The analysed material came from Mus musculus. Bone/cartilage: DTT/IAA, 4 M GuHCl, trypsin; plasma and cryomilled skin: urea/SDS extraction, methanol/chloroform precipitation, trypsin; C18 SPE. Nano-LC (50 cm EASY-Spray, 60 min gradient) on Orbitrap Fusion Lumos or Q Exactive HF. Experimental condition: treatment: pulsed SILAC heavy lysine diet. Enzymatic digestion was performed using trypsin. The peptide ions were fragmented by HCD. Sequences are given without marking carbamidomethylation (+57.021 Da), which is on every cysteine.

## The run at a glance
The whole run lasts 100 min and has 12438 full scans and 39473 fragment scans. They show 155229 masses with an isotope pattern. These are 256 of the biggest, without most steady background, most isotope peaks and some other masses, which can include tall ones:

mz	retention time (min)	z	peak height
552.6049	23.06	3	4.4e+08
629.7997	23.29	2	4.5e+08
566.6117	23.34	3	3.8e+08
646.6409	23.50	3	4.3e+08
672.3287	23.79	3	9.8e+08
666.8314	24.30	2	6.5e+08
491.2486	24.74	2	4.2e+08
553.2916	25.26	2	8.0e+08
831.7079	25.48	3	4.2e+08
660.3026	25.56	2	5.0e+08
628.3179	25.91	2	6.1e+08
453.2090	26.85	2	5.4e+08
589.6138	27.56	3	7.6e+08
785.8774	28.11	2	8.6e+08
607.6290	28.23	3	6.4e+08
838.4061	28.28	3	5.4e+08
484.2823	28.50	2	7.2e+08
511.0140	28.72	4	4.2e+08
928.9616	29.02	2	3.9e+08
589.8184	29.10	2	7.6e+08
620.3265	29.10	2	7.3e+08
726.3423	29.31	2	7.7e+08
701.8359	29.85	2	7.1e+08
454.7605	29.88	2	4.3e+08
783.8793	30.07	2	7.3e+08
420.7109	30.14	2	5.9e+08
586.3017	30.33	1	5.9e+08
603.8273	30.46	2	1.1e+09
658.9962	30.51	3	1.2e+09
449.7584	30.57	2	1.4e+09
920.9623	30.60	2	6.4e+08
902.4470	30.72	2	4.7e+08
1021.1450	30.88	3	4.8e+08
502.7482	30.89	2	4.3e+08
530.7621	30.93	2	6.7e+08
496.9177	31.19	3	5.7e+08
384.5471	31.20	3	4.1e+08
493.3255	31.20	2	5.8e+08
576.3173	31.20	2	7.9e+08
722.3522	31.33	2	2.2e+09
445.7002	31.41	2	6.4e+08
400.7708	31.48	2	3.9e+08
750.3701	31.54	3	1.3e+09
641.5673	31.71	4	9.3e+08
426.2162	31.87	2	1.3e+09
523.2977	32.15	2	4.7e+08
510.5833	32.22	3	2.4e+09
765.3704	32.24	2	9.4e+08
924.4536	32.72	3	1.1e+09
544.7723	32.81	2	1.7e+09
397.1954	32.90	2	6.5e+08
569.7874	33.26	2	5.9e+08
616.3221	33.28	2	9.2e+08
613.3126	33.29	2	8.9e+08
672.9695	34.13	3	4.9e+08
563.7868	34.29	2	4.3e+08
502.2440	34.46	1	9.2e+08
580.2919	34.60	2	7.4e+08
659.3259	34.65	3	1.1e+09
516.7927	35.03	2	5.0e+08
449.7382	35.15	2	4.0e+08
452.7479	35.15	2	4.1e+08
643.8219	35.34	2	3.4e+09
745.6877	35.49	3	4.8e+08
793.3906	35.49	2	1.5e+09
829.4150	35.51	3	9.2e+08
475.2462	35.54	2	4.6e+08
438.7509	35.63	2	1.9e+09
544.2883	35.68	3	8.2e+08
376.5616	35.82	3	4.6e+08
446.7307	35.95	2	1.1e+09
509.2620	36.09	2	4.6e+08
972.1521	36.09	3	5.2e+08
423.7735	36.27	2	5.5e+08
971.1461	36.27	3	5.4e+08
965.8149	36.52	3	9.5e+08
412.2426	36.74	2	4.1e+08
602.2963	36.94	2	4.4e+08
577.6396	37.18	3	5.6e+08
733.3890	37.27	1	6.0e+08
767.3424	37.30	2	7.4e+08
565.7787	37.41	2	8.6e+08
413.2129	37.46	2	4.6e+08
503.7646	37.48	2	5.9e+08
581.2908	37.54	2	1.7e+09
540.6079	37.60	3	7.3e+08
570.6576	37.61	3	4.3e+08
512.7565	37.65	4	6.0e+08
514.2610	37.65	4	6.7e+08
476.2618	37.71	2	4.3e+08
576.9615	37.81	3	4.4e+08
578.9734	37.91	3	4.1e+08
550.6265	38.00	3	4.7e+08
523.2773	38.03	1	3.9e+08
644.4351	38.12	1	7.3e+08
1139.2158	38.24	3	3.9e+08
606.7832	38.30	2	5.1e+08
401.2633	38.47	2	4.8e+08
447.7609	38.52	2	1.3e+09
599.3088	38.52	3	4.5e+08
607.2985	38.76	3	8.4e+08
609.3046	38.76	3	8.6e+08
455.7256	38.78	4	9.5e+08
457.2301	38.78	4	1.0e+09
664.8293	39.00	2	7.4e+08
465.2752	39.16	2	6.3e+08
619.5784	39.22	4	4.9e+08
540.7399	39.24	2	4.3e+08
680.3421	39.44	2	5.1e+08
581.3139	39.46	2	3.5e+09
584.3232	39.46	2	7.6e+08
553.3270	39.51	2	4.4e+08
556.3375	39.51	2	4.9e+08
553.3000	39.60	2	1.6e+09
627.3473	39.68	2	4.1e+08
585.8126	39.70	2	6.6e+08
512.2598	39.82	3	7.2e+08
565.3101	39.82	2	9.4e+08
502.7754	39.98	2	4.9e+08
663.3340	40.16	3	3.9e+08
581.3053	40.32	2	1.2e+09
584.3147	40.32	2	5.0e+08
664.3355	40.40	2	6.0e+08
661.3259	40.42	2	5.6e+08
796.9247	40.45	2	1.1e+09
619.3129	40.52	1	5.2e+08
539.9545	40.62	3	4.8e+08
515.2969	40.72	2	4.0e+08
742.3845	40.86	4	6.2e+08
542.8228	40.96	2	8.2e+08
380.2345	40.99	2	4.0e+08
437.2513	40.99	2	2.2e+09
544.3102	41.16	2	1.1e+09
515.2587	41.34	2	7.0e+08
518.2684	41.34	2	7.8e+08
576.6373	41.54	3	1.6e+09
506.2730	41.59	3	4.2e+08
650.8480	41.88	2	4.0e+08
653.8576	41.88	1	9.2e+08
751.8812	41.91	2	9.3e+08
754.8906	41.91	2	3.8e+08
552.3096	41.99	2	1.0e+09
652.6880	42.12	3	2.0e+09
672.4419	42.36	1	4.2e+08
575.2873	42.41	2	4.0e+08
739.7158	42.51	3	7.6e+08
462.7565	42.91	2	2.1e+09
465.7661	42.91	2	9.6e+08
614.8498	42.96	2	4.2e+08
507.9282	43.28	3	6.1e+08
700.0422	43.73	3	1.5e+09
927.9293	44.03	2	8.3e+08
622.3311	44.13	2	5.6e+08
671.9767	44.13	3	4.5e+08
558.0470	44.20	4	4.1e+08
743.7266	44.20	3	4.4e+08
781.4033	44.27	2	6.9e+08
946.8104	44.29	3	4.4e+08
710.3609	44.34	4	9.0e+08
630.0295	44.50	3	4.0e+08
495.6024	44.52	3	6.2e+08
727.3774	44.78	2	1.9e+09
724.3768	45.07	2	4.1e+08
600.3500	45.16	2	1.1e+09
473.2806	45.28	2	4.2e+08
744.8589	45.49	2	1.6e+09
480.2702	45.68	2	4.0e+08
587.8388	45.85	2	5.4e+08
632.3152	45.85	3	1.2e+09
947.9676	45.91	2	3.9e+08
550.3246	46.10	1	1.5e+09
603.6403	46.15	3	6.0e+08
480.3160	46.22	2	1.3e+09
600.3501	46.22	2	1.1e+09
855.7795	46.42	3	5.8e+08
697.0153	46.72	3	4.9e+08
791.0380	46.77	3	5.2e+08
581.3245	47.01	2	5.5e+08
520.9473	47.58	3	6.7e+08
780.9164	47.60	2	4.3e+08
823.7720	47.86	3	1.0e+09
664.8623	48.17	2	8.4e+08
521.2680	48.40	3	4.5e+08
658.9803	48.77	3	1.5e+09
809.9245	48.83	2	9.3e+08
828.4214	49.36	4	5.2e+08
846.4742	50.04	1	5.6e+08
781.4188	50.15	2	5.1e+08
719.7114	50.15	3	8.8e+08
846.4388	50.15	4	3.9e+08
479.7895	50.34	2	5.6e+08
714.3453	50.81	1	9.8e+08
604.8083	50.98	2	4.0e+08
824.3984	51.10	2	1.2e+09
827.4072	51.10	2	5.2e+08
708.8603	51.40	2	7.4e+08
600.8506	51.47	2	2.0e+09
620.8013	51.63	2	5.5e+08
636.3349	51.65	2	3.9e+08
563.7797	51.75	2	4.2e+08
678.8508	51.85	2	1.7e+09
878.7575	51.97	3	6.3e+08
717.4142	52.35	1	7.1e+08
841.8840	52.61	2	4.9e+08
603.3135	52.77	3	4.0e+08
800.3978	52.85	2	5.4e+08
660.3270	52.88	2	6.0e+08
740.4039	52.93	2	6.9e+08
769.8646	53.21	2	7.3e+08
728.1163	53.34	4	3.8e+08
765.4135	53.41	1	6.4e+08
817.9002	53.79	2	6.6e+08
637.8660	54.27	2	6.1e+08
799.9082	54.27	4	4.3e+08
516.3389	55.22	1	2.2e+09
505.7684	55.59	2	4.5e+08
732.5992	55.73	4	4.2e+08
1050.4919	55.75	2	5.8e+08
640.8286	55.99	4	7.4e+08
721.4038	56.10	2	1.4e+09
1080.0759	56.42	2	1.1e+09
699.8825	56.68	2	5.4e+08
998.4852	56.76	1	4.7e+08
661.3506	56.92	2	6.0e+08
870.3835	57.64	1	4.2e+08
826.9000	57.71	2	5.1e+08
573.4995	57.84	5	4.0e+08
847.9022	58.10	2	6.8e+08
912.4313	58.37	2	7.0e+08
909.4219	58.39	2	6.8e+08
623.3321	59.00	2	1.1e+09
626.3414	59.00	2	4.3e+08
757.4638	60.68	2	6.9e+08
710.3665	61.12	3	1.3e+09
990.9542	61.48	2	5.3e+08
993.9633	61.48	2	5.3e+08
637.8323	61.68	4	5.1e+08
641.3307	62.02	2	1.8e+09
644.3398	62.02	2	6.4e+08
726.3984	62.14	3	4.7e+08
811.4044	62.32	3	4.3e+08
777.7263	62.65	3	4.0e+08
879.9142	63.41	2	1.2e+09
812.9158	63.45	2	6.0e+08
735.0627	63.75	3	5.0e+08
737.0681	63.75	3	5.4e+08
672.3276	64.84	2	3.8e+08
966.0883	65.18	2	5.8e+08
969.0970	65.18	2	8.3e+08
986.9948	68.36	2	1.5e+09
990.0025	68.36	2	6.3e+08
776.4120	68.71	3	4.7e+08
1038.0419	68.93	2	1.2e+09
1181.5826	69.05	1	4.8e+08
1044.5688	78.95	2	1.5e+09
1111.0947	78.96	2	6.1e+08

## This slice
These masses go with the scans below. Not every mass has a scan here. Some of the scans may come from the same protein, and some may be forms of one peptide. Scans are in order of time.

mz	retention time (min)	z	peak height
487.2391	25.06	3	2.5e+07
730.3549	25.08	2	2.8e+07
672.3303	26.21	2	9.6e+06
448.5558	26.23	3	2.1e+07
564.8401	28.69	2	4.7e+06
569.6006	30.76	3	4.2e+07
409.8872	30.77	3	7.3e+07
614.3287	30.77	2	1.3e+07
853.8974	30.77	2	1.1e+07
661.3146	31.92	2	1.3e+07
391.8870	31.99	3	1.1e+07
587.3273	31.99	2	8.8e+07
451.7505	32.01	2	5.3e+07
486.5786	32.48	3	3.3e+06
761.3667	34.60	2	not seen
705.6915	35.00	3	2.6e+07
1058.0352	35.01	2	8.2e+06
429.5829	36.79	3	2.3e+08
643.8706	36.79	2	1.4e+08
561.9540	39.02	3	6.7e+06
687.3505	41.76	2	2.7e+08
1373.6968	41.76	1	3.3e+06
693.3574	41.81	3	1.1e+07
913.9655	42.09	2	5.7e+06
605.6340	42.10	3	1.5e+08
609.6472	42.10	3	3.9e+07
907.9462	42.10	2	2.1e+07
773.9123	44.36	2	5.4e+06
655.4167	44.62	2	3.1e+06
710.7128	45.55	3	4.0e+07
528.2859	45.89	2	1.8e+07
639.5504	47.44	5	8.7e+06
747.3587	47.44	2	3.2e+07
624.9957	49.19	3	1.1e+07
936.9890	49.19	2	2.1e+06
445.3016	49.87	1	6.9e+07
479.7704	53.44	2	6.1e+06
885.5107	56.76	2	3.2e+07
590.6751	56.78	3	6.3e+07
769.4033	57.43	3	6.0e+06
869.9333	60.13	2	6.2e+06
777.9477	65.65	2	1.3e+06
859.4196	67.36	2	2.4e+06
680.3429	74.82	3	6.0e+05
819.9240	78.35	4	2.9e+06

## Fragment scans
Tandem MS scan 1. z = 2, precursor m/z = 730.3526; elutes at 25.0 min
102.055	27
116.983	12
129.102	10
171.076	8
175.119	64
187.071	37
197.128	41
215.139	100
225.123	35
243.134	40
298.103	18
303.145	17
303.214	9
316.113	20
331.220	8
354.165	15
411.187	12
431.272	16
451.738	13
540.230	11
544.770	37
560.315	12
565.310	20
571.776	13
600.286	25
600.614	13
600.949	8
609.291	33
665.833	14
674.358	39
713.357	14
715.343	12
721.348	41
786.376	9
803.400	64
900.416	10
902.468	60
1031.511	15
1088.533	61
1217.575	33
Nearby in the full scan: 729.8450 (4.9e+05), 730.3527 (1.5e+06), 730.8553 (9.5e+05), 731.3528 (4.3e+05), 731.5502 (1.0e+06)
Ions assigned: 215.14 = a2, 803.40 = y6, 175.12 = y1, 1088.53 = y9, 902.47 = y7, 721.35 = p-H2O^2+, 243.13 = b2, 674.36 = y5, 544.77 = y9^2+, 187.07 = int(EG), 225.12 = b2-H2O, 1217.58 = y10, 609.29 = y10^2+, 102.06 = a1, 600.29 = y10-H2O^2+, 316.11 = int(EGE), 298.10 = int(EGE-H2O), 431.27 = y3, 354.17 = b3-H2O, 1031.51 = y8, 665.83 = y11^2+, 451.74 = y7^2+, 411.19 = b4-H2O, 560.32 = y4, 540.23 = b5-H2O, 786.38 = y6-NH3, 303.21 = y2
Peptide: ELEGEVENEQKR
Estimated confidence: very strong

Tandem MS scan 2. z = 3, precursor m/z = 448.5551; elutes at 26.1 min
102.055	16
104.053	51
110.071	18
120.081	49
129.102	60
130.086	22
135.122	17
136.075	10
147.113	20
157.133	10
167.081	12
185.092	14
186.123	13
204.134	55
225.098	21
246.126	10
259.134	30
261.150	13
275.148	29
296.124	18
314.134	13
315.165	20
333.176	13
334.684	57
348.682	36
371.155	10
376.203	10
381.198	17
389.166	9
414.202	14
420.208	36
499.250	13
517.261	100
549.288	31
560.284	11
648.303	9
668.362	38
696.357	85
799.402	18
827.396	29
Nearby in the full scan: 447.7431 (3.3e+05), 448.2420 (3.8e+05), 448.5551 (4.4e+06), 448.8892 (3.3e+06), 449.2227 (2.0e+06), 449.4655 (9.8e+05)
Ions assigned: 517.26 = y5, 696.36 = b6, 129.10 = y1-H2O, 204.13 = y2, 104.05 = Imm-M, 120.08 = Imm-F, 668.36 = a6, 348.68 = b6^2+, 420.21 = y4, 549.29 = b5, 259.13 = y5^2+, 275.15 = b5^2+, 827.40 = b7, 130.09 = y1-NH3, 225.10 = b2, 147.11 = y1, 315.17 = y3-H2O, 799.40 = a7, 296.12 = int(PSE-H2O), 110.07 = Imm-H, 381.20 = b3, 102.06 = Imm-E, 185.09 = int(PS), 414.20 = b7^2+, 499.25 = y5-H2O, 186.12 = y2-H2O, 333.18 = y3, 314.13 = int(PSE), 167.08 = int(PS-H2O), 560.28 = y10^2+, 371.16 = int(PSEG), 648.30 = y6
Peptide: SHRPAFMPSEGK
Estimated confidence: very strong

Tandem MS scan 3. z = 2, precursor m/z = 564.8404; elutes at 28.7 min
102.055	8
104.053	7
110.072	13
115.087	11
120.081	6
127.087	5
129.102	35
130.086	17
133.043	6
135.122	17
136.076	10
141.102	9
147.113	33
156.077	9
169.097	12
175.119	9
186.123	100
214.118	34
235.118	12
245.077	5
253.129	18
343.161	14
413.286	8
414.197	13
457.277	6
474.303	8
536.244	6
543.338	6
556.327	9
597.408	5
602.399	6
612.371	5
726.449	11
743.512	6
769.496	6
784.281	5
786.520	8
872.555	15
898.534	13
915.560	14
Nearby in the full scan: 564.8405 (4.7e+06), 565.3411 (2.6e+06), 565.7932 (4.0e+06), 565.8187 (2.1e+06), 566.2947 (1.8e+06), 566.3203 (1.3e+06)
Ions assigned: 186.12 = a2, 129.10 = y1-H2O, 214.12 = b2, 147.11 = y1, 130.09 = y1-NH3, 343.16 = b3, 915.56 = y8, 414.20 = b4, 898.53 = y8-NH3, 556.33 = p-NH3^2+, 786.52 = y7, 474.30 = y4, 102.06 = Imm-E, 602.40 = y5, 769.50 = y7-NH3, 457.28 = y4-NH3
Peptide: NVEAIKGLR[Deamidated]K
Estimated confidence: strong

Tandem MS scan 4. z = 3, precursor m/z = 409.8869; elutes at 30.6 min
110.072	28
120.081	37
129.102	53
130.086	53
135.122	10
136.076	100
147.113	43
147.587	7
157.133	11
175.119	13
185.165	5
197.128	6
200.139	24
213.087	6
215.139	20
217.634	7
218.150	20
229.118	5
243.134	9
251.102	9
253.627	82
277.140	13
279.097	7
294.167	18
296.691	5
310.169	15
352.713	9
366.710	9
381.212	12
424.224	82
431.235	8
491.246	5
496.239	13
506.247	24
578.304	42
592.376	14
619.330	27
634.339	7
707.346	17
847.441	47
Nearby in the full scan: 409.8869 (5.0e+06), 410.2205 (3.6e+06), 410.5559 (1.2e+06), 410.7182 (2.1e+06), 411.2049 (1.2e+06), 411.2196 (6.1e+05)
Ions assigned: 136.08 = Imm-Y, 424.22 = b7^2+, 253.63 = b4^2+, 129.10 = y1-H2O, 130.09 = y1-NH3, 847.44 = b7, 147.11 = y1, 110.07 = Imm-H, 619.33 = b5, 200.14 = y2-H2O, 506.25 = b4, 218.15 = y2, 294.17 = b2, 310.17 = b5^2+, 277.14 = b2-NH3, 496.24 = y4, 381.21 = y3, 251.10 = int(DY-CO), 366.71 = b6^2+, 147.59 = b2^2+, 279.10 = int(DY), 213.09 = int(PD), 229.12 = int(DL)
Peptide: HRPDLIDYAK
Estimated confidence: very strong

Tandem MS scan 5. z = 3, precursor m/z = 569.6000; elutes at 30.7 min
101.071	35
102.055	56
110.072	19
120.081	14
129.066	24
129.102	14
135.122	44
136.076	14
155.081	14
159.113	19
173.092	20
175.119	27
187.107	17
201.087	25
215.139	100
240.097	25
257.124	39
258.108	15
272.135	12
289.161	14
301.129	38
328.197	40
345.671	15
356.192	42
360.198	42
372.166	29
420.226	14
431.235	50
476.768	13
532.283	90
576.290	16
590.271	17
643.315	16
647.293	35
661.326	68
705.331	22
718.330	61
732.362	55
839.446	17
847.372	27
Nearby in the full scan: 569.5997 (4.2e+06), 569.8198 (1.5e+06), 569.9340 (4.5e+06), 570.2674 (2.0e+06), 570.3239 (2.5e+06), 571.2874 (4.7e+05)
Ions assigned: 532.28 = y5, 661.33 = y6, 718.33 = b7, 102.06 = Imm-E, 732.36 = y7, 431.24 = y4, 360.20 = y3, 257.12 = int(AAN), 301.13 = b2, 647.29 = b6, 101.07 = Imm-Q, 372.17 = b3, 175.12 = y1, 847.37 = b8, 201.09 = int(AE), 240.10 = int(EQ-H2O), 129.07 = int(AG), 173.09 = int(TA), 110.07 = Imm-H, 590.27 = b5, 643.32 = y6-H2O, 258.11 = int(EQ), 289.16 = y2, 155.08 = int(TA-H2O), 120.08 = Imm-F, 136.08 = Imm-Y, 272.14 = y2-NH3
Peptide: YHAFAGAEQAETAANR
Estimated confidence: very strong

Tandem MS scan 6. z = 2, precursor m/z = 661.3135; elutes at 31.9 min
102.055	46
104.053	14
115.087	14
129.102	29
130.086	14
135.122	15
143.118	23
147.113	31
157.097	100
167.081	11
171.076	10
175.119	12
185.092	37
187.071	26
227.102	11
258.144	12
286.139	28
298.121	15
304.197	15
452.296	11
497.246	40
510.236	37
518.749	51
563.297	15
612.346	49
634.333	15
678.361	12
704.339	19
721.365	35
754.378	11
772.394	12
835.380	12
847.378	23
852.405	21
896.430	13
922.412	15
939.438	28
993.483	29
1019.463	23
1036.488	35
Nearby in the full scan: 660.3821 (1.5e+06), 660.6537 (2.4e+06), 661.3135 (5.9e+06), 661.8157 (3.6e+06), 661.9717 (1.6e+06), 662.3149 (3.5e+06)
Ions assigned: 157.10 = b2, 518.75 = y9^2+, 102.06 = Imm-E, 510.24 = y9-NH3^2+, 185.09 = int(PS), 1036.49 = y9, 721.37 = y6, 147.11 = y1, 129.10 = a2, 939.44 = y8, 286.14 = b3, 187.07 = int(GE), 1019.46 = y9-NH3, 852.41 = y7, 704.34 = y6-NH3, 922.41 = y8-NH3, 634.33 = y5, 304.20 = y2, 563.30 = y4, 104.05 = Imm-M, 130.09 = y1-NH3, 835.38 = y7-NH3, 258.14 = a3, 227.10 = int(EP), 167.08 = int(PS-H2O)
Peptide: VGEPSMSAMQR[Deamidated]K
Estimated confidence: strong

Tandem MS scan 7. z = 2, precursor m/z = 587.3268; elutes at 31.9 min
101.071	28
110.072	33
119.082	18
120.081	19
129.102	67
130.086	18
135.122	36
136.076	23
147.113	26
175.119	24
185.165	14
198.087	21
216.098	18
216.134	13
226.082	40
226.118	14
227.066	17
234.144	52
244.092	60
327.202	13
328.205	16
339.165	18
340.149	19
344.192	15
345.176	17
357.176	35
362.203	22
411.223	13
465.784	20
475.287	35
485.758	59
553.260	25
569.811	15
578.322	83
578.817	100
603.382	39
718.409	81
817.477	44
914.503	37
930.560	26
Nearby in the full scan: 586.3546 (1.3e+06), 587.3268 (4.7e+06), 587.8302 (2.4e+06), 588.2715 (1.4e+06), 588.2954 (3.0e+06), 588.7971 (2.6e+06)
Ions assigned: 578.82 = p-NH3^2+, 578.32 = p-H2O^2+, 718.41 = y6, 129.10 = y1-H2O, 244.09 = b2, 234.14 = y2, 817.48 = y7, 226.08 = b2-H2O, 603.38 = y5, 357.18 = b3, 475.29 = y4, 101.07 = a1, 147.11 = y1, 930.56 = y8, 553.26 = b5-H2O, 362.20 = y3, 465.78 = y8^2+, 340.15 = b3-NH3, 130.09 = y1-NH3, 216.10 = a2, 339.17 = b3-H2O, 227.07 = b2-NH3, 345.18 = y3-NH3, 344.19 = y3-H2O, 216.13 = y2-H2O
Peptide: QDLVDKLQSK
Estimated confidence: very strong

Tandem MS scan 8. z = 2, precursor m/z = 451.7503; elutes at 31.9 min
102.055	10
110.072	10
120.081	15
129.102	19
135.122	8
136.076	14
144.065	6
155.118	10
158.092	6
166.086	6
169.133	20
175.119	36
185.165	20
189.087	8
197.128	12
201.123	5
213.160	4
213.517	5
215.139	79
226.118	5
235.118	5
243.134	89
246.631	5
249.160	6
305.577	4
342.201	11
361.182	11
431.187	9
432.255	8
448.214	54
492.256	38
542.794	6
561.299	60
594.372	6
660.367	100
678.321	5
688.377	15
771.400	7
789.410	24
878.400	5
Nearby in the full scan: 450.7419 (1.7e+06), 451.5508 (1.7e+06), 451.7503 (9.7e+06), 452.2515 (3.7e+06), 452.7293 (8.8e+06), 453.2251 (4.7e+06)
Ions assigned: 660.37 = y6, 243.13 = b2, 215.14 = a2, 561.30 = y5, 448.21 = y4, 175.12 = y1, 789.41 = y7, 185.17 = int(VI-CO), 361.18 = y3, 342.20 = b3, 102.06 = Imm-E, 431.19 = y4-NH3, 771.40 = y7-H2O, 158.09 = y1-NH3, 201.12 = int(IS), 213.16 = int(VI)
Peptide: LEVISGER
Estimated confidence: moderate
Runners-up: LEVLSGER, very weak
Mass alone cannot separate the I and L versions.

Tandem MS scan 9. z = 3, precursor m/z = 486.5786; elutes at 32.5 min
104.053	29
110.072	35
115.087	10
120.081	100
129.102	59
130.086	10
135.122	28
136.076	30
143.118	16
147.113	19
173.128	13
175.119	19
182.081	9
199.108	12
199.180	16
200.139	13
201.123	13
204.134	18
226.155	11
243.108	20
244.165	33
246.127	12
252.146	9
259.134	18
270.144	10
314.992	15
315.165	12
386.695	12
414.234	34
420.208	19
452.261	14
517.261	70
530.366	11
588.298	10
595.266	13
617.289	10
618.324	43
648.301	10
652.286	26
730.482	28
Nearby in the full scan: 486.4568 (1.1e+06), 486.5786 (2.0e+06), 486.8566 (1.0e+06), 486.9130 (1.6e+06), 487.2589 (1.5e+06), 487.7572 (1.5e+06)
Relative to scan 2, this peptide measures about 114.07 Da heavier. The peaks in common include scan 2's y1, y2, y4, y5, y5^2+ and y6.
Ions assigned: 120.08 = Imm-F, 517.26 = y5, 129.10 = y1-H2O, 110.07 = Imm-H, 104.05 = Imm-M, 420.21 = y4, 147.11 = y1, 204.13 = y2, 259.13 = y5^2+, 173.13 = a2, 201.12 = b2, 315.17 = y3-H2O, 130.09 = y1-NH3, 648.30 = y6
Peptide: LSHR[Deamidated]PAFMPSEGK
Estimated confidence: moderate

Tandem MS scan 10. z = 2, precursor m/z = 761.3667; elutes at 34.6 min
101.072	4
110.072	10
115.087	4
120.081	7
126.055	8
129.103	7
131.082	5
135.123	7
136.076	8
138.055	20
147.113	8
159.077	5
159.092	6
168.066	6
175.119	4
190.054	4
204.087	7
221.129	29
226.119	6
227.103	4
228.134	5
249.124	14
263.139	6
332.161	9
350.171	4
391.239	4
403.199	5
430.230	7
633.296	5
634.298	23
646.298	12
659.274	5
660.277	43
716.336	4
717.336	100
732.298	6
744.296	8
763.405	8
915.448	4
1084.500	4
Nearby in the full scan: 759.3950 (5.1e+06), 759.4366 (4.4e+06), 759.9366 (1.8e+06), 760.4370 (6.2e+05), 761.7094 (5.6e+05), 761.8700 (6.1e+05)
Ions assigned: 221.13 = a2, 249.12 = b2, 110.07 = Imm-H, 332.16 = b3-H2O, 147.11 = y1, 129.10 = y1-H2O, 120.08 = Imm-F, 159.09 = Imm-W, 403.20 = b4-H2O, 350.17 = b3, 1084.50 = y8-NH3, 915.45 = y7
Peptide: TFTAWCN[Deamidated]SHLRK
Estimated confidence: very weak
Runners-up: TFTAWCNSHLR[Deamidated]K, very weak
The doubt is over which residue is modified.

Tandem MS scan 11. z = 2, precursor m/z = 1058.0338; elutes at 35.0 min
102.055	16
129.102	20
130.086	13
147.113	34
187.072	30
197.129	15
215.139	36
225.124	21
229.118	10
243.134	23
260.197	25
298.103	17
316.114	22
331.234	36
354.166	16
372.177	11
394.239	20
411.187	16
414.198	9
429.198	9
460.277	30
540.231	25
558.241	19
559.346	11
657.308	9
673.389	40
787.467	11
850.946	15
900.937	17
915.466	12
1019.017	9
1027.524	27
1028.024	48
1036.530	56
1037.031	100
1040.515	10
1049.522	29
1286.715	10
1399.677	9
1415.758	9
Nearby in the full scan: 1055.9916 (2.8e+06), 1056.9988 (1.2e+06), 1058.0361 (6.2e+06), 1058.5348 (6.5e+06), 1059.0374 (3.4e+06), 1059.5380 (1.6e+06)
Ions assigned: 673.39 = y6, 331.23 = y3, 215.14 = a2, 147.11 = y1, 187.07 = int(EG), 460.28 = y4, 1049.52 = p-NH3^2+, 540.23 = b5-H2O, 260.20 = y2, 243.13 = b2, 316.11 = int(EGE), 225.12 = b2-H2O, 129.10 = y1-H2O, 558.24 = b5, 298.10 = int(EGE-H2O), 102.06 = a1, 354.17 = b3-H2O, 411.19 = b4-H2O, 130.09 = y1-NH3, 372.18 = b3, 559.35 = y5, 229.12 = int(EV), 414.20 = int(NVEA), 657.31 = b6, 429.20 = b4
Peptide: ELEGEVENEQKR[Deamidated]NVEAIK
Estimated confidence: strong

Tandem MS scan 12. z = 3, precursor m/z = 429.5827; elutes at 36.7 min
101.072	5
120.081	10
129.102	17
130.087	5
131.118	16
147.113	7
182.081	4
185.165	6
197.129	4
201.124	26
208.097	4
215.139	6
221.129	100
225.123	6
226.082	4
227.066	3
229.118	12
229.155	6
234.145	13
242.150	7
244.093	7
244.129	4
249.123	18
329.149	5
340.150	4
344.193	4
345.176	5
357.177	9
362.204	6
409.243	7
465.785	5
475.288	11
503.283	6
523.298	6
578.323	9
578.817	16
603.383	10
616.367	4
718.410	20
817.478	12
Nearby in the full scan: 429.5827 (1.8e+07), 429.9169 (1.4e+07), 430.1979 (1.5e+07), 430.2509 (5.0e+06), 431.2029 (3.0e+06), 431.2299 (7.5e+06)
Compared with scan 7, the neutral mass is about 113.09 Da heavier. The peaks in common include scan 7's y1, y2, y3, y4, y5, y6, y7 and y8^2+. Shifted by that mass: that scan's b2 to 357.18 (b3 here).
Ions assigned: 718.41 = y6, 129.10 = y1-H2O, 578.82 = y10-NH3^2+, 234.15 = y2, 817.48 = y7, 475.29 = y4, 603.38 = y5, 578.32 = y10-H2O^2+, 357.18 = b3, 242.15 = b2, 409.24 = y7^2+, 147.11 = y1, 523.30 = y9^2+, 225.12 = b2-NH3, 362.20 = y3, 465.79 = y8^2+, 345.18 = y3-NH3, 130.09 = y1-NH3, 101.07 = Imm-Q, 344.19 = y3-H2O, 340.15 = b3-NH3
Peptide: LQDLVDKLQSK
Estimated confidence: very strong

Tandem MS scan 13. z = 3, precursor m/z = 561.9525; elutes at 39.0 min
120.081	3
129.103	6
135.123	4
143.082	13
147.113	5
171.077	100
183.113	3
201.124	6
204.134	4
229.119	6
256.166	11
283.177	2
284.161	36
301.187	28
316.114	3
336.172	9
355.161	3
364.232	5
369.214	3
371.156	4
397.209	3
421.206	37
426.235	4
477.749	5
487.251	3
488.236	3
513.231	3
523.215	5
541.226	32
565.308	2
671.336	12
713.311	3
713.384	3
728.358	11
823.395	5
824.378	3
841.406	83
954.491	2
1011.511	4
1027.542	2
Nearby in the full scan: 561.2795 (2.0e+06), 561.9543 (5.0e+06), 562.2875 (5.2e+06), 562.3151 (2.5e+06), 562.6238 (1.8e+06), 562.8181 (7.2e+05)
Ions assigned: 229.12 = b2, 129.10 = y1-H2O, 201.12 = a2, 147.11 = y1, 488.24 = y4, 713.38 = y6, 1027.54 = y9
Peptide: LDAEDIVNTPKPDEK
Estimated confidence: moderate

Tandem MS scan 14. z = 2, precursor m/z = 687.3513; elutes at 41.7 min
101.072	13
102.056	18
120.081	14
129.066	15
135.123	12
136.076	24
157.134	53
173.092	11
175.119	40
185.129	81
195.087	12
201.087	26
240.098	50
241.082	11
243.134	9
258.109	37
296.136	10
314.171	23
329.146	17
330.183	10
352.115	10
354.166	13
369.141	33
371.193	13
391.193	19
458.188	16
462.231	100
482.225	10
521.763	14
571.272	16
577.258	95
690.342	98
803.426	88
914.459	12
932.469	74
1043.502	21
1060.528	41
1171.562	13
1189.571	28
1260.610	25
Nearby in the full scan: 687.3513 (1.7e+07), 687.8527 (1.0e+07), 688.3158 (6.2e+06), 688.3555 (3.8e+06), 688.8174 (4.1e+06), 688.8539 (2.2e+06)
Ions assigned: 462.23 = y4, 690.34 = y6, 577.26 = y5, 803.43 = y7, 185.13 = b2, 932.47 = y8, 157.13 = a2, 240.10 = int(EQ-H2O), 1060.53 = y9, 175.12 = y1, 258.11 = int(EQ), 1189.57 = y10, 201.09 = int(AE), 1260.61 = y11, 314.17 = b3, 1043.50 = y9-NH3, 391.19 = y3, 102.06 = Imm-E, 329.15 = int(AEQ), 571.27 = b5, 458.19 = int(AEQE), 521.76 = y9-H2O^2+, 101.07 = Imm-Q, 1171.56 = y10-H2O, 371.19 = int(QEL), 914.46 = y8-H2O, 173.09 = int(AE-CO), 243.13 = int(EL)
Peptide: IAEQELLDASER
Estimated confidence: very strong

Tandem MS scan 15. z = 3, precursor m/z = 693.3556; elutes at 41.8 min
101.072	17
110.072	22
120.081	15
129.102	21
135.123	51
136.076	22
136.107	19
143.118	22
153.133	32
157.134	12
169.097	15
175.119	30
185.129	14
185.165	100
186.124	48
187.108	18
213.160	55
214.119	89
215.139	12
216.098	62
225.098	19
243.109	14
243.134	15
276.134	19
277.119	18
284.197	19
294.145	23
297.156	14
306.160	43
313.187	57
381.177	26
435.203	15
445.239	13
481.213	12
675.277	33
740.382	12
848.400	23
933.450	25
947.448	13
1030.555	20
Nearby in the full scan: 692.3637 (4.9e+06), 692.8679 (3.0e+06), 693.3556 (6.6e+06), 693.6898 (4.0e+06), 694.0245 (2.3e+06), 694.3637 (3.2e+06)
Ions assigned: 185.17 = a2, 214.12 = y3-H2O^2+, 213.16 = b2, 135.12 = y1-H2O, 153.13 = y1, 933.45 = y15^2+, 848.40 = y13^2+, 136.08 = Imm-Y, 284.20 = b3, 136.11 = y1-NH3, 101.07 = Imm-Q, 947.45 = y7, 445.24 = y3
Peptide: VLAVNQENEK[Label:13C(6)]LMEEYEK[Label:13C(6)]
Estimated confidence: strong

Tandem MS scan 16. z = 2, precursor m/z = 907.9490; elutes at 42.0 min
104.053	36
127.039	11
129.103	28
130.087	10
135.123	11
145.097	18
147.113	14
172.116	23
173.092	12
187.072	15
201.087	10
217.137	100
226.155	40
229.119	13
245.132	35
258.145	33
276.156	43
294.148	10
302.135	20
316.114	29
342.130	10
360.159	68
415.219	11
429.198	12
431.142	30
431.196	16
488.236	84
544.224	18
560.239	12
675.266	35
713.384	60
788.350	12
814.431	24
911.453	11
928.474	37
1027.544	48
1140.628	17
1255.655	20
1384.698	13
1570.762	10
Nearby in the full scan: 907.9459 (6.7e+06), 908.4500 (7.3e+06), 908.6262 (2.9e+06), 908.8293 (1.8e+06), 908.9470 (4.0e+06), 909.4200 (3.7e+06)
Ions assigned: 217.14 = a2, 488.24 = y4, 360.16 = b3, 713.38 = y6, 1027.54 = y9, 276.16 = y2, 226.16 = int(PK), 928.47 = y8, 104.05 = Imm-M, 675.27 = b6, 245.13 = b2, 258.15 = y2-H2O, 431.14 = int(DAED), 316.11 = int(DAE), 129.10 = y1-H2O, 814.43 = y7, 1255.66 = y11, 1140.63 = y10, 431.20 = b4, 187.07 = int(DA), 147.11 = y1, 229.12 = int(LD), 1384.70 = y12, 429.20 = int(LDAE), 788.35 = b7, 173.09 = int(AE-CO), 560.24 = b5, 911.45 = y8-NH3, 342.13 = int(PDE), 1570.76 = y14, 130.09 = y1-NH3, 201.09 = int(AE)
Peptide: MLDAEDIVNTPKPDEK
Estimated confidence: very strong

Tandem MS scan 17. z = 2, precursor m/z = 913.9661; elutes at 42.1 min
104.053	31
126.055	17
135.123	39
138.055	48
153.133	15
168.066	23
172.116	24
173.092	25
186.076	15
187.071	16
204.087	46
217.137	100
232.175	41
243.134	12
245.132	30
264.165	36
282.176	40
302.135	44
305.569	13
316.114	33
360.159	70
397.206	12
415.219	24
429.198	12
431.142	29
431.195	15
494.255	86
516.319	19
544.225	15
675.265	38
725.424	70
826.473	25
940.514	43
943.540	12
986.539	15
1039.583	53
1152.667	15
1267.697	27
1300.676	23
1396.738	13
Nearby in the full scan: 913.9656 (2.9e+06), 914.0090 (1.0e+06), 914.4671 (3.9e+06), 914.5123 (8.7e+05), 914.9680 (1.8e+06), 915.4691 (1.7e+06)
Compared with scan 16, the neutral mass is about 12.03 Da heavier. Shared peaks include that scan's b2, b3, b4 and b6. Shifted by that mass: scan 16's y6 to 725.42, y7 to 826.47, y8 to 940.51, y9 to 1039.58, y10 to 1152.67.
Ions assigned: 217.14 = a2, 494.26 = y4, 725.42 = y6, 360.16 = b3, 1039.58 = y9, 940.51 = y8, 232.18 = int(PK[Label:13C(6)]), 282.18 = y2, 135.12 = y1-H2O, 675.27 = b6, 264.17 = y2-H2O, 316.11 = int(DAE), 104.05 = Imm-M, 245.13 = b2, 431.14 = int(DAED), 1267.70 = y11, 826.47 = y7, 187.07 = int(DA), 1152.67 = y10, 153.13 = y1, 431.20 = b4, 1396.74 = y12, 429.20 = int(LDAE), 397.21 = y3
Peptide: MLDAEDIVNTPK[Label:13C(6)]PDEK[Label:13C(6)]
Estimated confidence: very strong

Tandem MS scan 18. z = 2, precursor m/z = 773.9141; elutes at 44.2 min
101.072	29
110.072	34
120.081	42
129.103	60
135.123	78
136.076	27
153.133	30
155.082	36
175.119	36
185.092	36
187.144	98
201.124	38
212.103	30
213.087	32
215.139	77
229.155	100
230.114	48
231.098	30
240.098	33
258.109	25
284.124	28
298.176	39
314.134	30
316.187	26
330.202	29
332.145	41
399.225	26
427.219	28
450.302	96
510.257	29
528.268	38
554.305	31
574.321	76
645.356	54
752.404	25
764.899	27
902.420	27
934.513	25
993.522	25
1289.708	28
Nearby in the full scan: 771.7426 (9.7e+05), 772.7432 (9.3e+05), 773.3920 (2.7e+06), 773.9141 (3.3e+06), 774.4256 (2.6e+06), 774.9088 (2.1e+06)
Ions assigned: 450.30 = y4, 135.12 = y1-H2O, 645.36 = y12^2+, 230.11 = a2, 298.18 = int(LPS), 240.10 = b2-H2O, 153.13 = y1, 101.07 = a1, 1289.71 = y12, 284.12 = int(EPG), 764.90 = p-H2O^2+, 258.11 = b2
Peptide: QEPGENSEILPSLK[Label:13C(6)]
Estimated confidence: very weak

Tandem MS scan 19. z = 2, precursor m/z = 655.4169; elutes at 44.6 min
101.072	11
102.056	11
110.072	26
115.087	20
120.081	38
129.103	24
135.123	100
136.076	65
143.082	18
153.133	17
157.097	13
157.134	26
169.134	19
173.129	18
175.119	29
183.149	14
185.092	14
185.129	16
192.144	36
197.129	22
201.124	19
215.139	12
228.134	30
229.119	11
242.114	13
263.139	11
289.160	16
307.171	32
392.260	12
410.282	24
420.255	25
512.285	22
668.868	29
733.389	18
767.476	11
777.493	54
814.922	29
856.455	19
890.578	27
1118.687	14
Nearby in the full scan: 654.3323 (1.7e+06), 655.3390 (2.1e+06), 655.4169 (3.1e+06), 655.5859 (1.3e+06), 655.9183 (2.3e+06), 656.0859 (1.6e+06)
Ions assigned: 135.12 = y1-H2O, 777.49 = y7, 192.14 = b2, 307.17 = b3, 175.12 = b2-NH3, 890.58 = y8, 420.26 = b4, 153.13 = y1, 289.16 = b3-H2O, 1118.69 = y10, 392.26 = a4, 101.07 = Imm-Q
Peptide: GK[Label:13C(6)]DLIGVQNLLK[Label:13C(6)]
Estimated confidence: moderate

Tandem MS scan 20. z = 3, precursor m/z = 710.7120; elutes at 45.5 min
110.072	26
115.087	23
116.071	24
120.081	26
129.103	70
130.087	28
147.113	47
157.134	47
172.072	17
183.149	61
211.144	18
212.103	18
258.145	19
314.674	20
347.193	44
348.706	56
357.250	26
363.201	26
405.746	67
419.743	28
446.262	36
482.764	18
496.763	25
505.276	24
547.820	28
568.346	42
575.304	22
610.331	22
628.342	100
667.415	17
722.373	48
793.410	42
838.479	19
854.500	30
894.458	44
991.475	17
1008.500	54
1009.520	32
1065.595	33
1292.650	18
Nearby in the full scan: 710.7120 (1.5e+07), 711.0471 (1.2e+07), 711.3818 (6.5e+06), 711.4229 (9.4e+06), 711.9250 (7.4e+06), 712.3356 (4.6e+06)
Ions assigned: 628.34 = b5, 129.10 = y1-H2O, 183.15 = int(PI-CO), 1008.50 = y9, 722.37 = y6, 147.11 = y1, 894.46 = y8, 347.19 = y3, 793.41 = y7, 446.26 = y4, 130.09 = y1-NH3, 419.74 = b7^2+, 363.20 = b6^2+, 120.08 = Imm-F, 496.76 = b9-NH3^2+, 505.28 = b9^2+, 610.33 = b5-H2O, 575.30 = y5, 314.67 = b5^2+, 258.15 = y2-H2O, 838.48 = b7, 1292.65 = y12, 211.14 = int(PI), 991.48 = y9-NH3, 172.07 = int(GN)
Peptide: LRKDDPIGNLNTAFEVAEK
Estimated confidence: very strong

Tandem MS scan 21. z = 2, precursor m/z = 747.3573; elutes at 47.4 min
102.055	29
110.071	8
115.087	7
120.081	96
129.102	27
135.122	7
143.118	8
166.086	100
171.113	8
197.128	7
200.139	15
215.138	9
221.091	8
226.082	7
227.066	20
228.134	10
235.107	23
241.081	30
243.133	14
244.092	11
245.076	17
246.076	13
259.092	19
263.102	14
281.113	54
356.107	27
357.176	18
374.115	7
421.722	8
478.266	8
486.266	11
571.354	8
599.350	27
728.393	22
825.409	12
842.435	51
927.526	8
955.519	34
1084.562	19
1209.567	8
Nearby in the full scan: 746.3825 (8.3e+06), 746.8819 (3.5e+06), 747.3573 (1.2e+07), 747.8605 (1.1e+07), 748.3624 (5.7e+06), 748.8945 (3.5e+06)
Ions assigned: 166.09 = y1, 120.08 = Imm-F, 281.11 = y2, 842.44 = b8, 955.52 = b9, 241.08 = int(EE-H2O), 102.06 = Imm-E, 599.35 = b6, 728.39 = b7, 227.07 = int(ED-H2O), 1084.56 = b10, 259.09 = int(EE), 357.18 = int(IEN), 245.08 = int(ED), 200.14 = b2, 243.13 = int(IE), 263.10 = y2-H2O, 825.41 = b8-NH3, 486.27 = b5, 244.09 = int(EN), 228.13 = int(NI), 215.14 = int(IE-CO), 421.72 = b8^2+, 571.35 = a6, 478.27 = b9^2+, 927.53 = a9, 226.08 = int(EN-H2O)
Peptide: KAGTQIENIEEDF
Estimated confidence: very strong

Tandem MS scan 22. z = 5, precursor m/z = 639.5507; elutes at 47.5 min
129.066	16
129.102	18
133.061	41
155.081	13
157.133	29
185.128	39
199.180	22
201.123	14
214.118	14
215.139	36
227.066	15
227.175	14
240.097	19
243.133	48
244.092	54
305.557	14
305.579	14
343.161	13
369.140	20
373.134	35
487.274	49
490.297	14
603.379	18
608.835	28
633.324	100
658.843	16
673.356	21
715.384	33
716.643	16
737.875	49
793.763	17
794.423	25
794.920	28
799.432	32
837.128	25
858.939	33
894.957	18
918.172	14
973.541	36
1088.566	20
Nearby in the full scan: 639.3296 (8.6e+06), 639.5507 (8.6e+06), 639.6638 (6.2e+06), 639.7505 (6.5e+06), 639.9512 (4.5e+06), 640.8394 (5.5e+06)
Ions assigned: 185.13 = b2, 799.43 = y21^3+, 157.13 = a2, 837.13 = y22^3+, 129.10 = y1-H2O, 603.38 = y5, 490.30 = y4
Peptide: IAEQELLDASERVQLLHTQNTSLINTKK with an M+1 precursor
Estimated confidence: weak

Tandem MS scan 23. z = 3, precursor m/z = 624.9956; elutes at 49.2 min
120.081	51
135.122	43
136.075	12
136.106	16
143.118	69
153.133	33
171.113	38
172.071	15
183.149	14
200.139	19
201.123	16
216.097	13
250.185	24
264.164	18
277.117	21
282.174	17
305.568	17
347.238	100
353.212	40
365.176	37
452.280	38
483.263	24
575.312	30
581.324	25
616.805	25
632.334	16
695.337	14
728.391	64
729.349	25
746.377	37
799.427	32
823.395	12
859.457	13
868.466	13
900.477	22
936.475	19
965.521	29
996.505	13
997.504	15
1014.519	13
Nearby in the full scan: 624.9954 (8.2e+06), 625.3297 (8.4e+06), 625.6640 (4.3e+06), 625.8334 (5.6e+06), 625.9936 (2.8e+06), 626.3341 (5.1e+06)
Ions assigned: 143.12 = int(IG-CO), 728.39 = y6, 120.08 = Imm-F, 135.12 = y1-H2O, 353.21 = y3, 452.28 = y4, 171.11 = int(IG), 365.18 = b3, 746.38 = b7, 153.13 = y1, 799.43 = y7, 575.31 = b5, 729.35 = b7-NH3, 581.32 = y5, 900.48 = y8, 277.12 = int(FE), 264.16 = y2-H2O, 282.17 = y2, 632.33 = b6, 136.11 = y1-NH3, 997.50 = y9-H2O 13C, 172.07 = int(GN), 996.51 = y9-H2O, 216.10 = int(NT), 859.46 = b8, 1014.52 = y9
Peptide: K[Label:13C(6)]DDPIGNLNTAFEVAEK[Label:13C(6)]
Estimated confidence: very strong

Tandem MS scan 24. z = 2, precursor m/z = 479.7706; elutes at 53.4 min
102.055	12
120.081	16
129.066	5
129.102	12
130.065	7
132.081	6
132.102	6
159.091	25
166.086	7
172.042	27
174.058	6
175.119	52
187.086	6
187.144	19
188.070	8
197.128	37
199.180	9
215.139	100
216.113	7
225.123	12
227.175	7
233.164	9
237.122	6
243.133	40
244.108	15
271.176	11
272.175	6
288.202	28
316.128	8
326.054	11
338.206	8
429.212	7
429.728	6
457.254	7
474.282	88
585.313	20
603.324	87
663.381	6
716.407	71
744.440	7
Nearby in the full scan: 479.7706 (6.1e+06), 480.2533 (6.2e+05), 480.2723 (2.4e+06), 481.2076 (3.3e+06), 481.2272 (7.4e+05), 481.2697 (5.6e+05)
Ions assigned: 215.14 = a2, 474.28 = y3, 603.32 = y4, 716.41 = y5, 175.12 = y1, 243.13 = b2, 288.20 = y2, 159.09 = Imm-W, 585.31 = y4-H2O, 102.06 = a1, 225.12 = b2-H2O, 271.18 = y2-NH3, 199.18 = int(LL-CO), 316.13 = int(EW), 338.21 = b3-H2O, 429.21 = int(LEW), 457.25 = y3-NH3, 227.18 = int(LL)
Peptide: ELLEWIR
Estimated confidence: very strong

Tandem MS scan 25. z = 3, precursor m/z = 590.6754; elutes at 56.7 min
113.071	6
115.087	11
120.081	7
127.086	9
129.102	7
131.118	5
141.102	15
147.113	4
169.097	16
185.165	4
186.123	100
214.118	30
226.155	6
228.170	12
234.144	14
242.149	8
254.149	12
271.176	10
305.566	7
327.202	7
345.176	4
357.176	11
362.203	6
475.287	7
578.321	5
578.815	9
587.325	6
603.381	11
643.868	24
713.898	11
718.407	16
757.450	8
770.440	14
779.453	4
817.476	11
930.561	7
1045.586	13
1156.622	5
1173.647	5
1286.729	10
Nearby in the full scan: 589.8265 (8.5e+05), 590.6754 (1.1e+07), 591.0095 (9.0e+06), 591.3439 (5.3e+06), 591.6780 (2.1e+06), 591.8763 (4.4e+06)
Compared with scan 12, the neutral mass is about 483.28 Da heavier. Shared peaks include that scan's y1, y2, y3, y4, y5, y6 and y7.
Ions assigned: 186.12 = a2, 214.12 = b2, 643.87 = y11^2+, 718.41 = y6, 770.44 = y13-NH3^2+, 234.14 = y2, 1045.59 = y9, 713.90 = y12-NH3^2+, 817.48 = y7, 603.38 = y5, 357.18 = int(LQD), 271.18 = int(LR[Deamidated]), 1286.73 = y11, 578.82 = y10-NH3^2+, 242.15 = int(LQ), 327.20 = b3, 475.29 = y4, 930.56 = y8, 129.10 = y1-H2O, 587.33 = y10^2+, 362.20 = y3, 1173.65 = y10, 1156.62 = y10-NH3, 578.32 = y10-H2O^2+, 147.11 = y1, 345.18 = y3-NH3
Peptide: NVLR[Deamidated]LQDLVDKLQSK
Estimated confidence: strong

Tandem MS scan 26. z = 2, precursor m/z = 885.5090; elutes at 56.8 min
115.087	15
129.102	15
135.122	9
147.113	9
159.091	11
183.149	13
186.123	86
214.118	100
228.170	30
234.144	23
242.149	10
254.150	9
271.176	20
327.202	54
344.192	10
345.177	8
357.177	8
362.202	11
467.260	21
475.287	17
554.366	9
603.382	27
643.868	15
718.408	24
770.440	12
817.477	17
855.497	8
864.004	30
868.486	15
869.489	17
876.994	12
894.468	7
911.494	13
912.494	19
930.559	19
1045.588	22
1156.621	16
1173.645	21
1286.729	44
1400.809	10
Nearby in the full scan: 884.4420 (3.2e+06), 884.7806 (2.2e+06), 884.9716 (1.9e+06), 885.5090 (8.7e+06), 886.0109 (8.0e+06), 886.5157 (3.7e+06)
The same neutral mass as scan 25, in a different charge state and at about the same time. The peaks in common include that scan's y5, y6, y7, y8, y9, y10, y11 and y11^2+.
Ions assigned: 214.12 = b2, 186.12 = a2, 327.20 = b3, 1286.73 = y11, 603.38 = y5, 718.41 = y6, 234.14 = y2, 1045.59 = y9, 1173.65 = y10, 467.26 = b4-NH3, 271.18 = int(LR[Deamidated]), 930.56 = y8, 817.48 = y7, 475.29 = y4, 1156.62 = y10-NH3, 129.10 = y1-H2O, 643.87 = y11^2+, 770.44 = y13-NH3^2+, 876.99 = p-NH3^2+, 362.20 = y3, 242.15 = int(LQ), 344.19 = y3-H2O, 147.11 = y1, 345.18 = y3-NH3, 357.18 = int(LQD)
Peptide: NVLR[Deamidated]LQDLVDKLQSK
Estimated confidence: strong

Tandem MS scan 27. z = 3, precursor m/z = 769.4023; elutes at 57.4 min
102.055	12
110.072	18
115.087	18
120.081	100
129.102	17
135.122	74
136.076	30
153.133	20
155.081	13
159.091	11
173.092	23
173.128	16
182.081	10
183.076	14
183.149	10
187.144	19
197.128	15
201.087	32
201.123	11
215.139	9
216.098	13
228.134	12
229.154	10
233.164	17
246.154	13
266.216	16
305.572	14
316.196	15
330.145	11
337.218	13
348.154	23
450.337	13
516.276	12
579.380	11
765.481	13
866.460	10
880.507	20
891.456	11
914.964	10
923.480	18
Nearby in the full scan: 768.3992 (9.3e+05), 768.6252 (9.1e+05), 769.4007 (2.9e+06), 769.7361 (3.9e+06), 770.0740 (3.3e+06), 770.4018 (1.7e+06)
Ions assigned: 120.08 = Imm-F, 135.12 = y1-H2O, 201.09 = b2, 348.15 = b3, 173.09 = a2, 880.51 = y8, 153.13 = y1, 923.48 = y17^2+, 173.13 = int(SL-CO), 266.22 = y2, 183.08 = b2-H2O, 216.10 = int(NT), 450.34 = y4, 765.48 = y7, 102.06 = a1, 228.13 = int(LN), 330.15 = b3-H2O, 579.38 = y5, 201.12 = int(SL), 914.96 = y17-NH3^2+, 866.46 = y16^2+
Peptide: EAFLNTEDK[Label:13C(6)]GDSLDSVEALIK[Label:13C(6)]
Estimated confidence: very strong

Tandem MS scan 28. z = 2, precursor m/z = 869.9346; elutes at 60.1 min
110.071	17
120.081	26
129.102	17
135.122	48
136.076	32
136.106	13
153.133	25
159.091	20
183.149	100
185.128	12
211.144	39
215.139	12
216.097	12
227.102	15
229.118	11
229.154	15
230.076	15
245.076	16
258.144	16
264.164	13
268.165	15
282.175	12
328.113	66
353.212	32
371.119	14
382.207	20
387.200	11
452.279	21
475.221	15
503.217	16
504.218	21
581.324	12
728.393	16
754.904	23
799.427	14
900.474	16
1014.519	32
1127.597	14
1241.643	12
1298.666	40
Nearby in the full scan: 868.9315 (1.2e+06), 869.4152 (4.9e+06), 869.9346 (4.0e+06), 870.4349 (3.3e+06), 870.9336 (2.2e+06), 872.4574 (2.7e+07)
Against scan 23, the neutral mass is about 134.11 Da lighter. Shared peaks include that scan's y2, y3, y4, y5, y6, y7, y8 and y9.
Ions assigned: 183.15 = int(PI-CO), 328.11 = b3, 135.12 = y1-H2O, 1298.67 = y12, 211.14 = int(PI), 1014.52 = y9, 353.21 = y3, 120.08 = Imm-F, 153.13 = y1, 754.90 = y14^2+, 452.28 = y4, 382.21 = int(PIGN), 728.39 = y6, 900.47 = y8, 268.17 = int(PIG), 1127.60 = y10, 799.43 = y7, 264.16 = y2-H2O, 136.11 = y1-NH3, 282.18 = y2, 216.10 = int(NT), 1241.64 = y11, 581.32 = y5, 229.12 = int(EV)
Peptide: DDPIGNLNTAFEVAEK[Label:13C(6)]
Estimated confidence: very strong

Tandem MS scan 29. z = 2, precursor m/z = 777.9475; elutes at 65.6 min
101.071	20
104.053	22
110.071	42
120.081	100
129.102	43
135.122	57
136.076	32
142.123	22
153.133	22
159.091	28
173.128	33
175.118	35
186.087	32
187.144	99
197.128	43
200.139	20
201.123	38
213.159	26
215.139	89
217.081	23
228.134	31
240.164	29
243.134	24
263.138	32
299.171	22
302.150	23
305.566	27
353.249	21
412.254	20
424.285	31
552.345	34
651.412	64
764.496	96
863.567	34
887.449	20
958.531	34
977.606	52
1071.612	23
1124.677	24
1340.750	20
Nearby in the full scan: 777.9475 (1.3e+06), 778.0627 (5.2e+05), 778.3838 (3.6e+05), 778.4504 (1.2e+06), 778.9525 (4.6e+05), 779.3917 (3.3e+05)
Ions assigned: 120.08 = Imm-F, 187.14 = a2, 764.50 = y7, 215.14 = b2, 651.41 = y6, 135.12 = y1-H2O, 977.61 = y9, 197.13 = b2-H2O, 201.12 = int(LS), 552.35 = y5, 863.57 = y8, 173.13 = int(LS-CO), 228.13 = int(VQ), 424.29 = y4, 240.16 = y2, 213.16 = int(VI), 1124.68 = y10, 217.08 = int(TD), 153.13 = y1, 299.17 = int(VQA), 353.25 = y3, 101.07 = Imm-Q, 412.25 = int(IVQA), 887.45 = b8-NH3, 1340.75 = y12, 200.14 = int(VQ-CO)
Peptide: LTTDFNVIVQALSK[Label:13C(6)]
Estimated confidence: very strong

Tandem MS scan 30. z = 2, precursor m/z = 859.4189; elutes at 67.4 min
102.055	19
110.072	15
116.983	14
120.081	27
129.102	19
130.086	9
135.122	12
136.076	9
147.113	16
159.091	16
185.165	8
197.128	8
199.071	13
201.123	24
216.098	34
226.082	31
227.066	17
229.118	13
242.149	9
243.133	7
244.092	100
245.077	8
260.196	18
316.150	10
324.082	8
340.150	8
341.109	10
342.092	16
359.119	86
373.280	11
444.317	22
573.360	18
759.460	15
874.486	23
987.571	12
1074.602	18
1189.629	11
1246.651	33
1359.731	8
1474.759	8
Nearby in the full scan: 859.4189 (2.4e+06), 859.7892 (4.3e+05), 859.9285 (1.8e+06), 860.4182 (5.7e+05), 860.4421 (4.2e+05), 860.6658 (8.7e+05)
Ions assigned: 244.09 = b2, 359.12 = b3, 216.10 = a2, 1246.65 = y12, 226.08 = b2-H2O, 201.12 = int(SL), 874.49 = y8, 444.32 = y4, 129.10 = y1-H2O, 102.06 = Imm-E, 260.20 = y2, 573.36 = y5, 1074.60 = y10, 227.07 = b2-NH3, 147.11 = y1, 342.09 = b3-NH3, 759.46 = y7, 229.12 = int(DL), 987.57 = y9, 373.28 = y3, 1189.63 = y11, 341.11 = b3-H2O, 316.15 = int(DSL), 130.09 = y1-NH3, 245.08 = int(ED), 1474.76 = y14, 1359.73 = y13
Peptide: NEDLGDSLDSVEALLK
Estimated confidence: strong

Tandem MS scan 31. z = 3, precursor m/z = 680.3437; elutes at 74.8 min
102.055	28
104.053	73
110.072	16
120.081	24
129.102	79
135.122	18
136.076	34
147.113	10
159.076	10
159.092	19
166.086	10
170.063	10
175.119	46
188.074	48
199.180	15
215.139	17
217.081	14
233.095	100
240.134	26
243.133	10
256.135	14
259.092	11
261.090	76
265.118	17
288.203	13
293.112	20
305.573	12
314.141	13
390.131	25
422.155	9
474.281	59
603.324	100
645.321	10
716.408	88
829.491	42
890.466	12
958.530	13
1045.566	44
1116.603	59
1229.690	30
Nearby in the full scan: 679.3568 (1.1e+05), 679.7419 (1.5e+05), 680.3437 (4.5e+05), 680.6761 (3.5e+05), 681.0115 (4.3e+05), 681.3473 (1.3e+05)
Relative to scan 24, the neutral mass is about 1080.48 Da heavier. The peaks in common include scan 24's y1, y2, y3, y4 and y5.
Ions assigned: 233.10 = a2, 603.32 = y4, 716.41 = y5, 261.09 = b2, 104.05 = Imm-M, 1116.60 = y9, 474.28 = y3, 175.12 = y1, 1045.57 = y8, 829.49 = y6, 136.08 = Imm-Y, 1229.69 = y10, 102.06 = Imm-E, 390.13 = b3, 293.11 = int(EY), 159.09 = Imm-W, 215.14 = int(EL-CO), 265.12 = int(EY-CO), 217.08 = int(SE), 288.20 = y2, 958.53 = y7, 259.09 = int(EE), 243.13 = int(EL), 159.08 = int(AS), 422.16 = int(EEY)
Peptide: MEEYEKLASELLEWIR
Estimated confidence: very strong

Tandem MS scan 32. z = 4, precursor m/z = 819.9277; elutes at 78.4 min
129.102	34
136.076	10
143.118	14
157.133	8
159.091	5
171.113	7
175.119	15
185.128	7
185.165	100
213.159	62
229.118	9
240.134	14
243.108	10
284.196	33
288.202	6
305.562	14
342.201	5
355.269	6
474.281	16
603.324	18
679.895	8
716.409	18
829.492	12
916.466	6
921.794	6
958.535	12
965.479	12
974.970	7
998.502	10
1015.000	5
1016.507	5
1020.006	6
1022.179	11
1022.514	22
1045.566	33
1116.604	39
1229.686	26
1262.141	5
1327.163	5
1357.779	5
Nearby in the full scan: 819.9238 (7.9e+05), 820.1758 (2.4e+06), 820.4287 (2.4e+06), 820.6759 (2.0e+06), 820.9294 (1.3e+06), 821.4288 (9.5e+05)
Compared with scan 31, this peptide measures about 1237.67 Da heavier. Shared peaks include scan 31's y3, y4, y5, y6, y7, y8, y9 and y10.
Ions assigned: 185.17 = a2, 213.16 = b2, 1116.60 = y9, 1045.57 = y8, 284.20 = b3, 1229.69 = y10, 1022.51 = y25^3+ 13C, 603.32 = y4, 716.41 = y5, 474.28 = y3, 175.12 = y1, 143.12 = int(AV-CO), 829.49 = y6, 965.48 = y23^3+, 958.54 = y7, 1022.18 = y25^3+, 136.08 = Imm-Y, 243.11 = int(NQ), 998.50 = y24^3+, 157.13 = int(LA-CO), 171.11 = int(AV), 185.13 = int(LA), 1020.01 = y16^2+, 288.20 = y2, 1357.78 = y11, 159.09 = Imm-W, 1262.14 = y20^2+
Peptide: VLAVNQENEKLMEEYEKLASELLEWIR
Estimated confidence: very strong

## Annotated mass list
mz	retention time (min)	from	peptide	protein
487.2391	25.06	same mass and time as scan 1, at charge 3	ELEGEVENEQKR	Myh1 (or a close relative)
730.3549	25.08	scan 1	ELEGEVENEQKR	Myh1 (or a close relative)
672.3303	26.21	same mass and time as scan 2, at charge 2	SHRPAFMPSEGK	Actn3
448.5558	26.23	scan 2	SHRPAFMPSEGK	Actn3
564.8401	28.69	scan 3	NVEAIKGLR[Deamidated]K	Myh1
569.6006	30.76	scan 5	YHAFAGAEQAETAANR	Actn3 (or a close relative)
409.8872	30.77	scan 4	HRPDLIDYAK	Actn3
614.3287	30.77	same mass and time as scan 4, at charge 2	HRPDLIDYAK	Actn3
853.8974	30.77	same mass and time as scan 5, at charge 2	YHAFAGAEQAETAANR	Actn3 (or a close relative)
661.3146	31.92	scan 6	VGEPSMSAMQR[Deamidated]K	Actn3
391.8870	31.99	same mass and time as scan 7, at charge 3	QDLVDKLQSK	Myh1 (or a close relative)
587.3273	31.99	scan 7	QDLVDKLQSK	Myh1 (or a close relative)
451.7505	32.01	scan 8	LEVISGER (I or L uncertain)	Actn3 (or a close relative)
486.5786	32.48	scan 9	LSHR[Deamidated]PAFMPSEGK (uncertain)	Actn3, if the peptide is right
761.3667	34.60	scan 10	TFTAWCN[Deamidated]SHLRK (only a guess)	Actn3 (or a close relative), if the peptide is right
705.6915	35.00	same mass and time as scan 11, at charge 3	ELEGEVENEQKR[Deamidated]NVEAIK	Myh1
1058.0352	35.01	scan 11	ELEGEVENEQKR[Deamidated]NVEAIK	Myh1
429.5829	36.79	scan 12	LQDLVDKLQSK	Myh1
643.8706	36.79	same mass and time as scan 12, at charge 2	LQDLVDKLQSK	Myh1
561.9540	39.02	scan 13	LDAEDIVNTPKPDEK (uncertain)	Actn3, if the peptide is right
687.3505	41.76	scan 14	IAEQELLDASER	Myh1 (or a close relative)
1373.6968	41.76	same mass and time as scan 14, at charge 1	IAEQELLDASER	Myh1 (or a close relative)
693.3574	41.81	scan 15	VLAVNQENEK[Label:13C(6)]LMEEYEK[Label:13C(6)]	Actn3
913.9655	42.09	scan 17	MLDAEDIVNTPK[Label:13C(6)]PDEK[Label:13C(6)]	Actn3
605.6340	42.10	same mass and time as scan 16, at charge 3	MLDAEDIVNTPKPDEK	Actn3
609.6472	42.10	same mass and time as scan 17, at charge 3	MLDAEDIVNTPK[Label:13C(6)]PDEK[Label:13C(6)]	Actn3
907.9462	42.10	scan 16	MLDAEDIVNTPKPDEK	Actn3
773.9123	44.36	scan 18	QEPGENSEILPSLK[Label:13C(6)] (only a guess)	Gpx3, if the peptide is right
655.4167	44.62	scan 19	GK[Label:13C(6)]DLIGVQNLLK[Label:13C(6)] (uncertain)	Sptan1, if the peptide is right
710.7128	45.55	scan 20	LRKDDPIGNLNTAFEVAEK	Actn3
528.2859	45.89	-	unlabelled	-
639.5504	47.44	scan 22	IAEQELLDASERVQLLHTQNTSLINTKK with an M+1 precursor (uncertain)	Myh1 (or a close relative), if the peptide is right
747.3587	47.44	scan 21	KAGTQIENIEEDF	Actn3 (or a close relative)
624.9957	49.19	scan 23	K[Label:13C(6)]DDPIGNLNTAFEVAEK[Label:13C(6)]	Actn3
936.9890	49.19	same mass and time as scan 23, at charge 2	K[Label:13C(6)]DDPIGNLNTAFEVAEK[Label:13C(6)]	Actn3
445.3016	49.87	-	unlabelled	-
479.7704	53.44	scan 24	ELLEWIR	Actn3 (or a close relative)
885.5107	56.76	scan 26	NVLR[Deamidated]LQDLVDKLQSK	Myh1
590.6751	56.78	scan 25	NVLR[Deamidated]LQDLVDKLQSK	Myh1
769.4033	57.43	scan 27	EAFLNTEDK[Label:13C(6)]GDSLDSVEALIK[Label:13C(6)]	Sptan1
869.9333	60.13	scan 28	DDPIGNLNTAFEVAEK[Label:13C(6)]	Actn3
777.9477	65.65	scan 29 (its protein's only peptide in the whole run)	LTTDFNVIVQALSK[Label:13C(6)]	Ssb (rests on one peptide)
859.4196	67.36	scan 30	NEDLGDSLDSVEALLK	Sptan1
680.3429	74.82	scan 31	MEEYEKLASELLEWIR	Actn3
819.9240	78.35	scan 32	VLAVNQENEKLMEEYEKLASELLEWIR	Actn3

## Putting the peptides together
- Scans 1, 3, 7, 11, 12, 14, 25 and 26: 7 peptides of Myosin-1 (Myh1, Q5SX40). These scans cover residues 1708-1719, 1828-1849 and 1867-1881 of its 1942 residues. 3 of the peptides could also come from a close relative. Scan 22 may belong here too.
- Scans 2, 4, 5, 6, 8, 15, 16, 17, 20, 21, 23, 24, 28, 31 and 32: 14 peptides of Alpha-actinin-3 (Actn3, O88990). These scans cover residues 60-72, 82-89, 199-227, 234-249, 259-274, 278-304, 314-325 and 361-372 of its 900 residues. 4 of the peptides could also come from a close relative. Scans 9, 10 and 13 may belong here too.
- Scans 27 and 30: 2 peptides of Spectrin alpha chain, non-erythrocytic 1 (Sptan1, P16546). These scans cover residues 492-507 and 1465-1485 of its 2472 residues. Scan 19 may belong here too.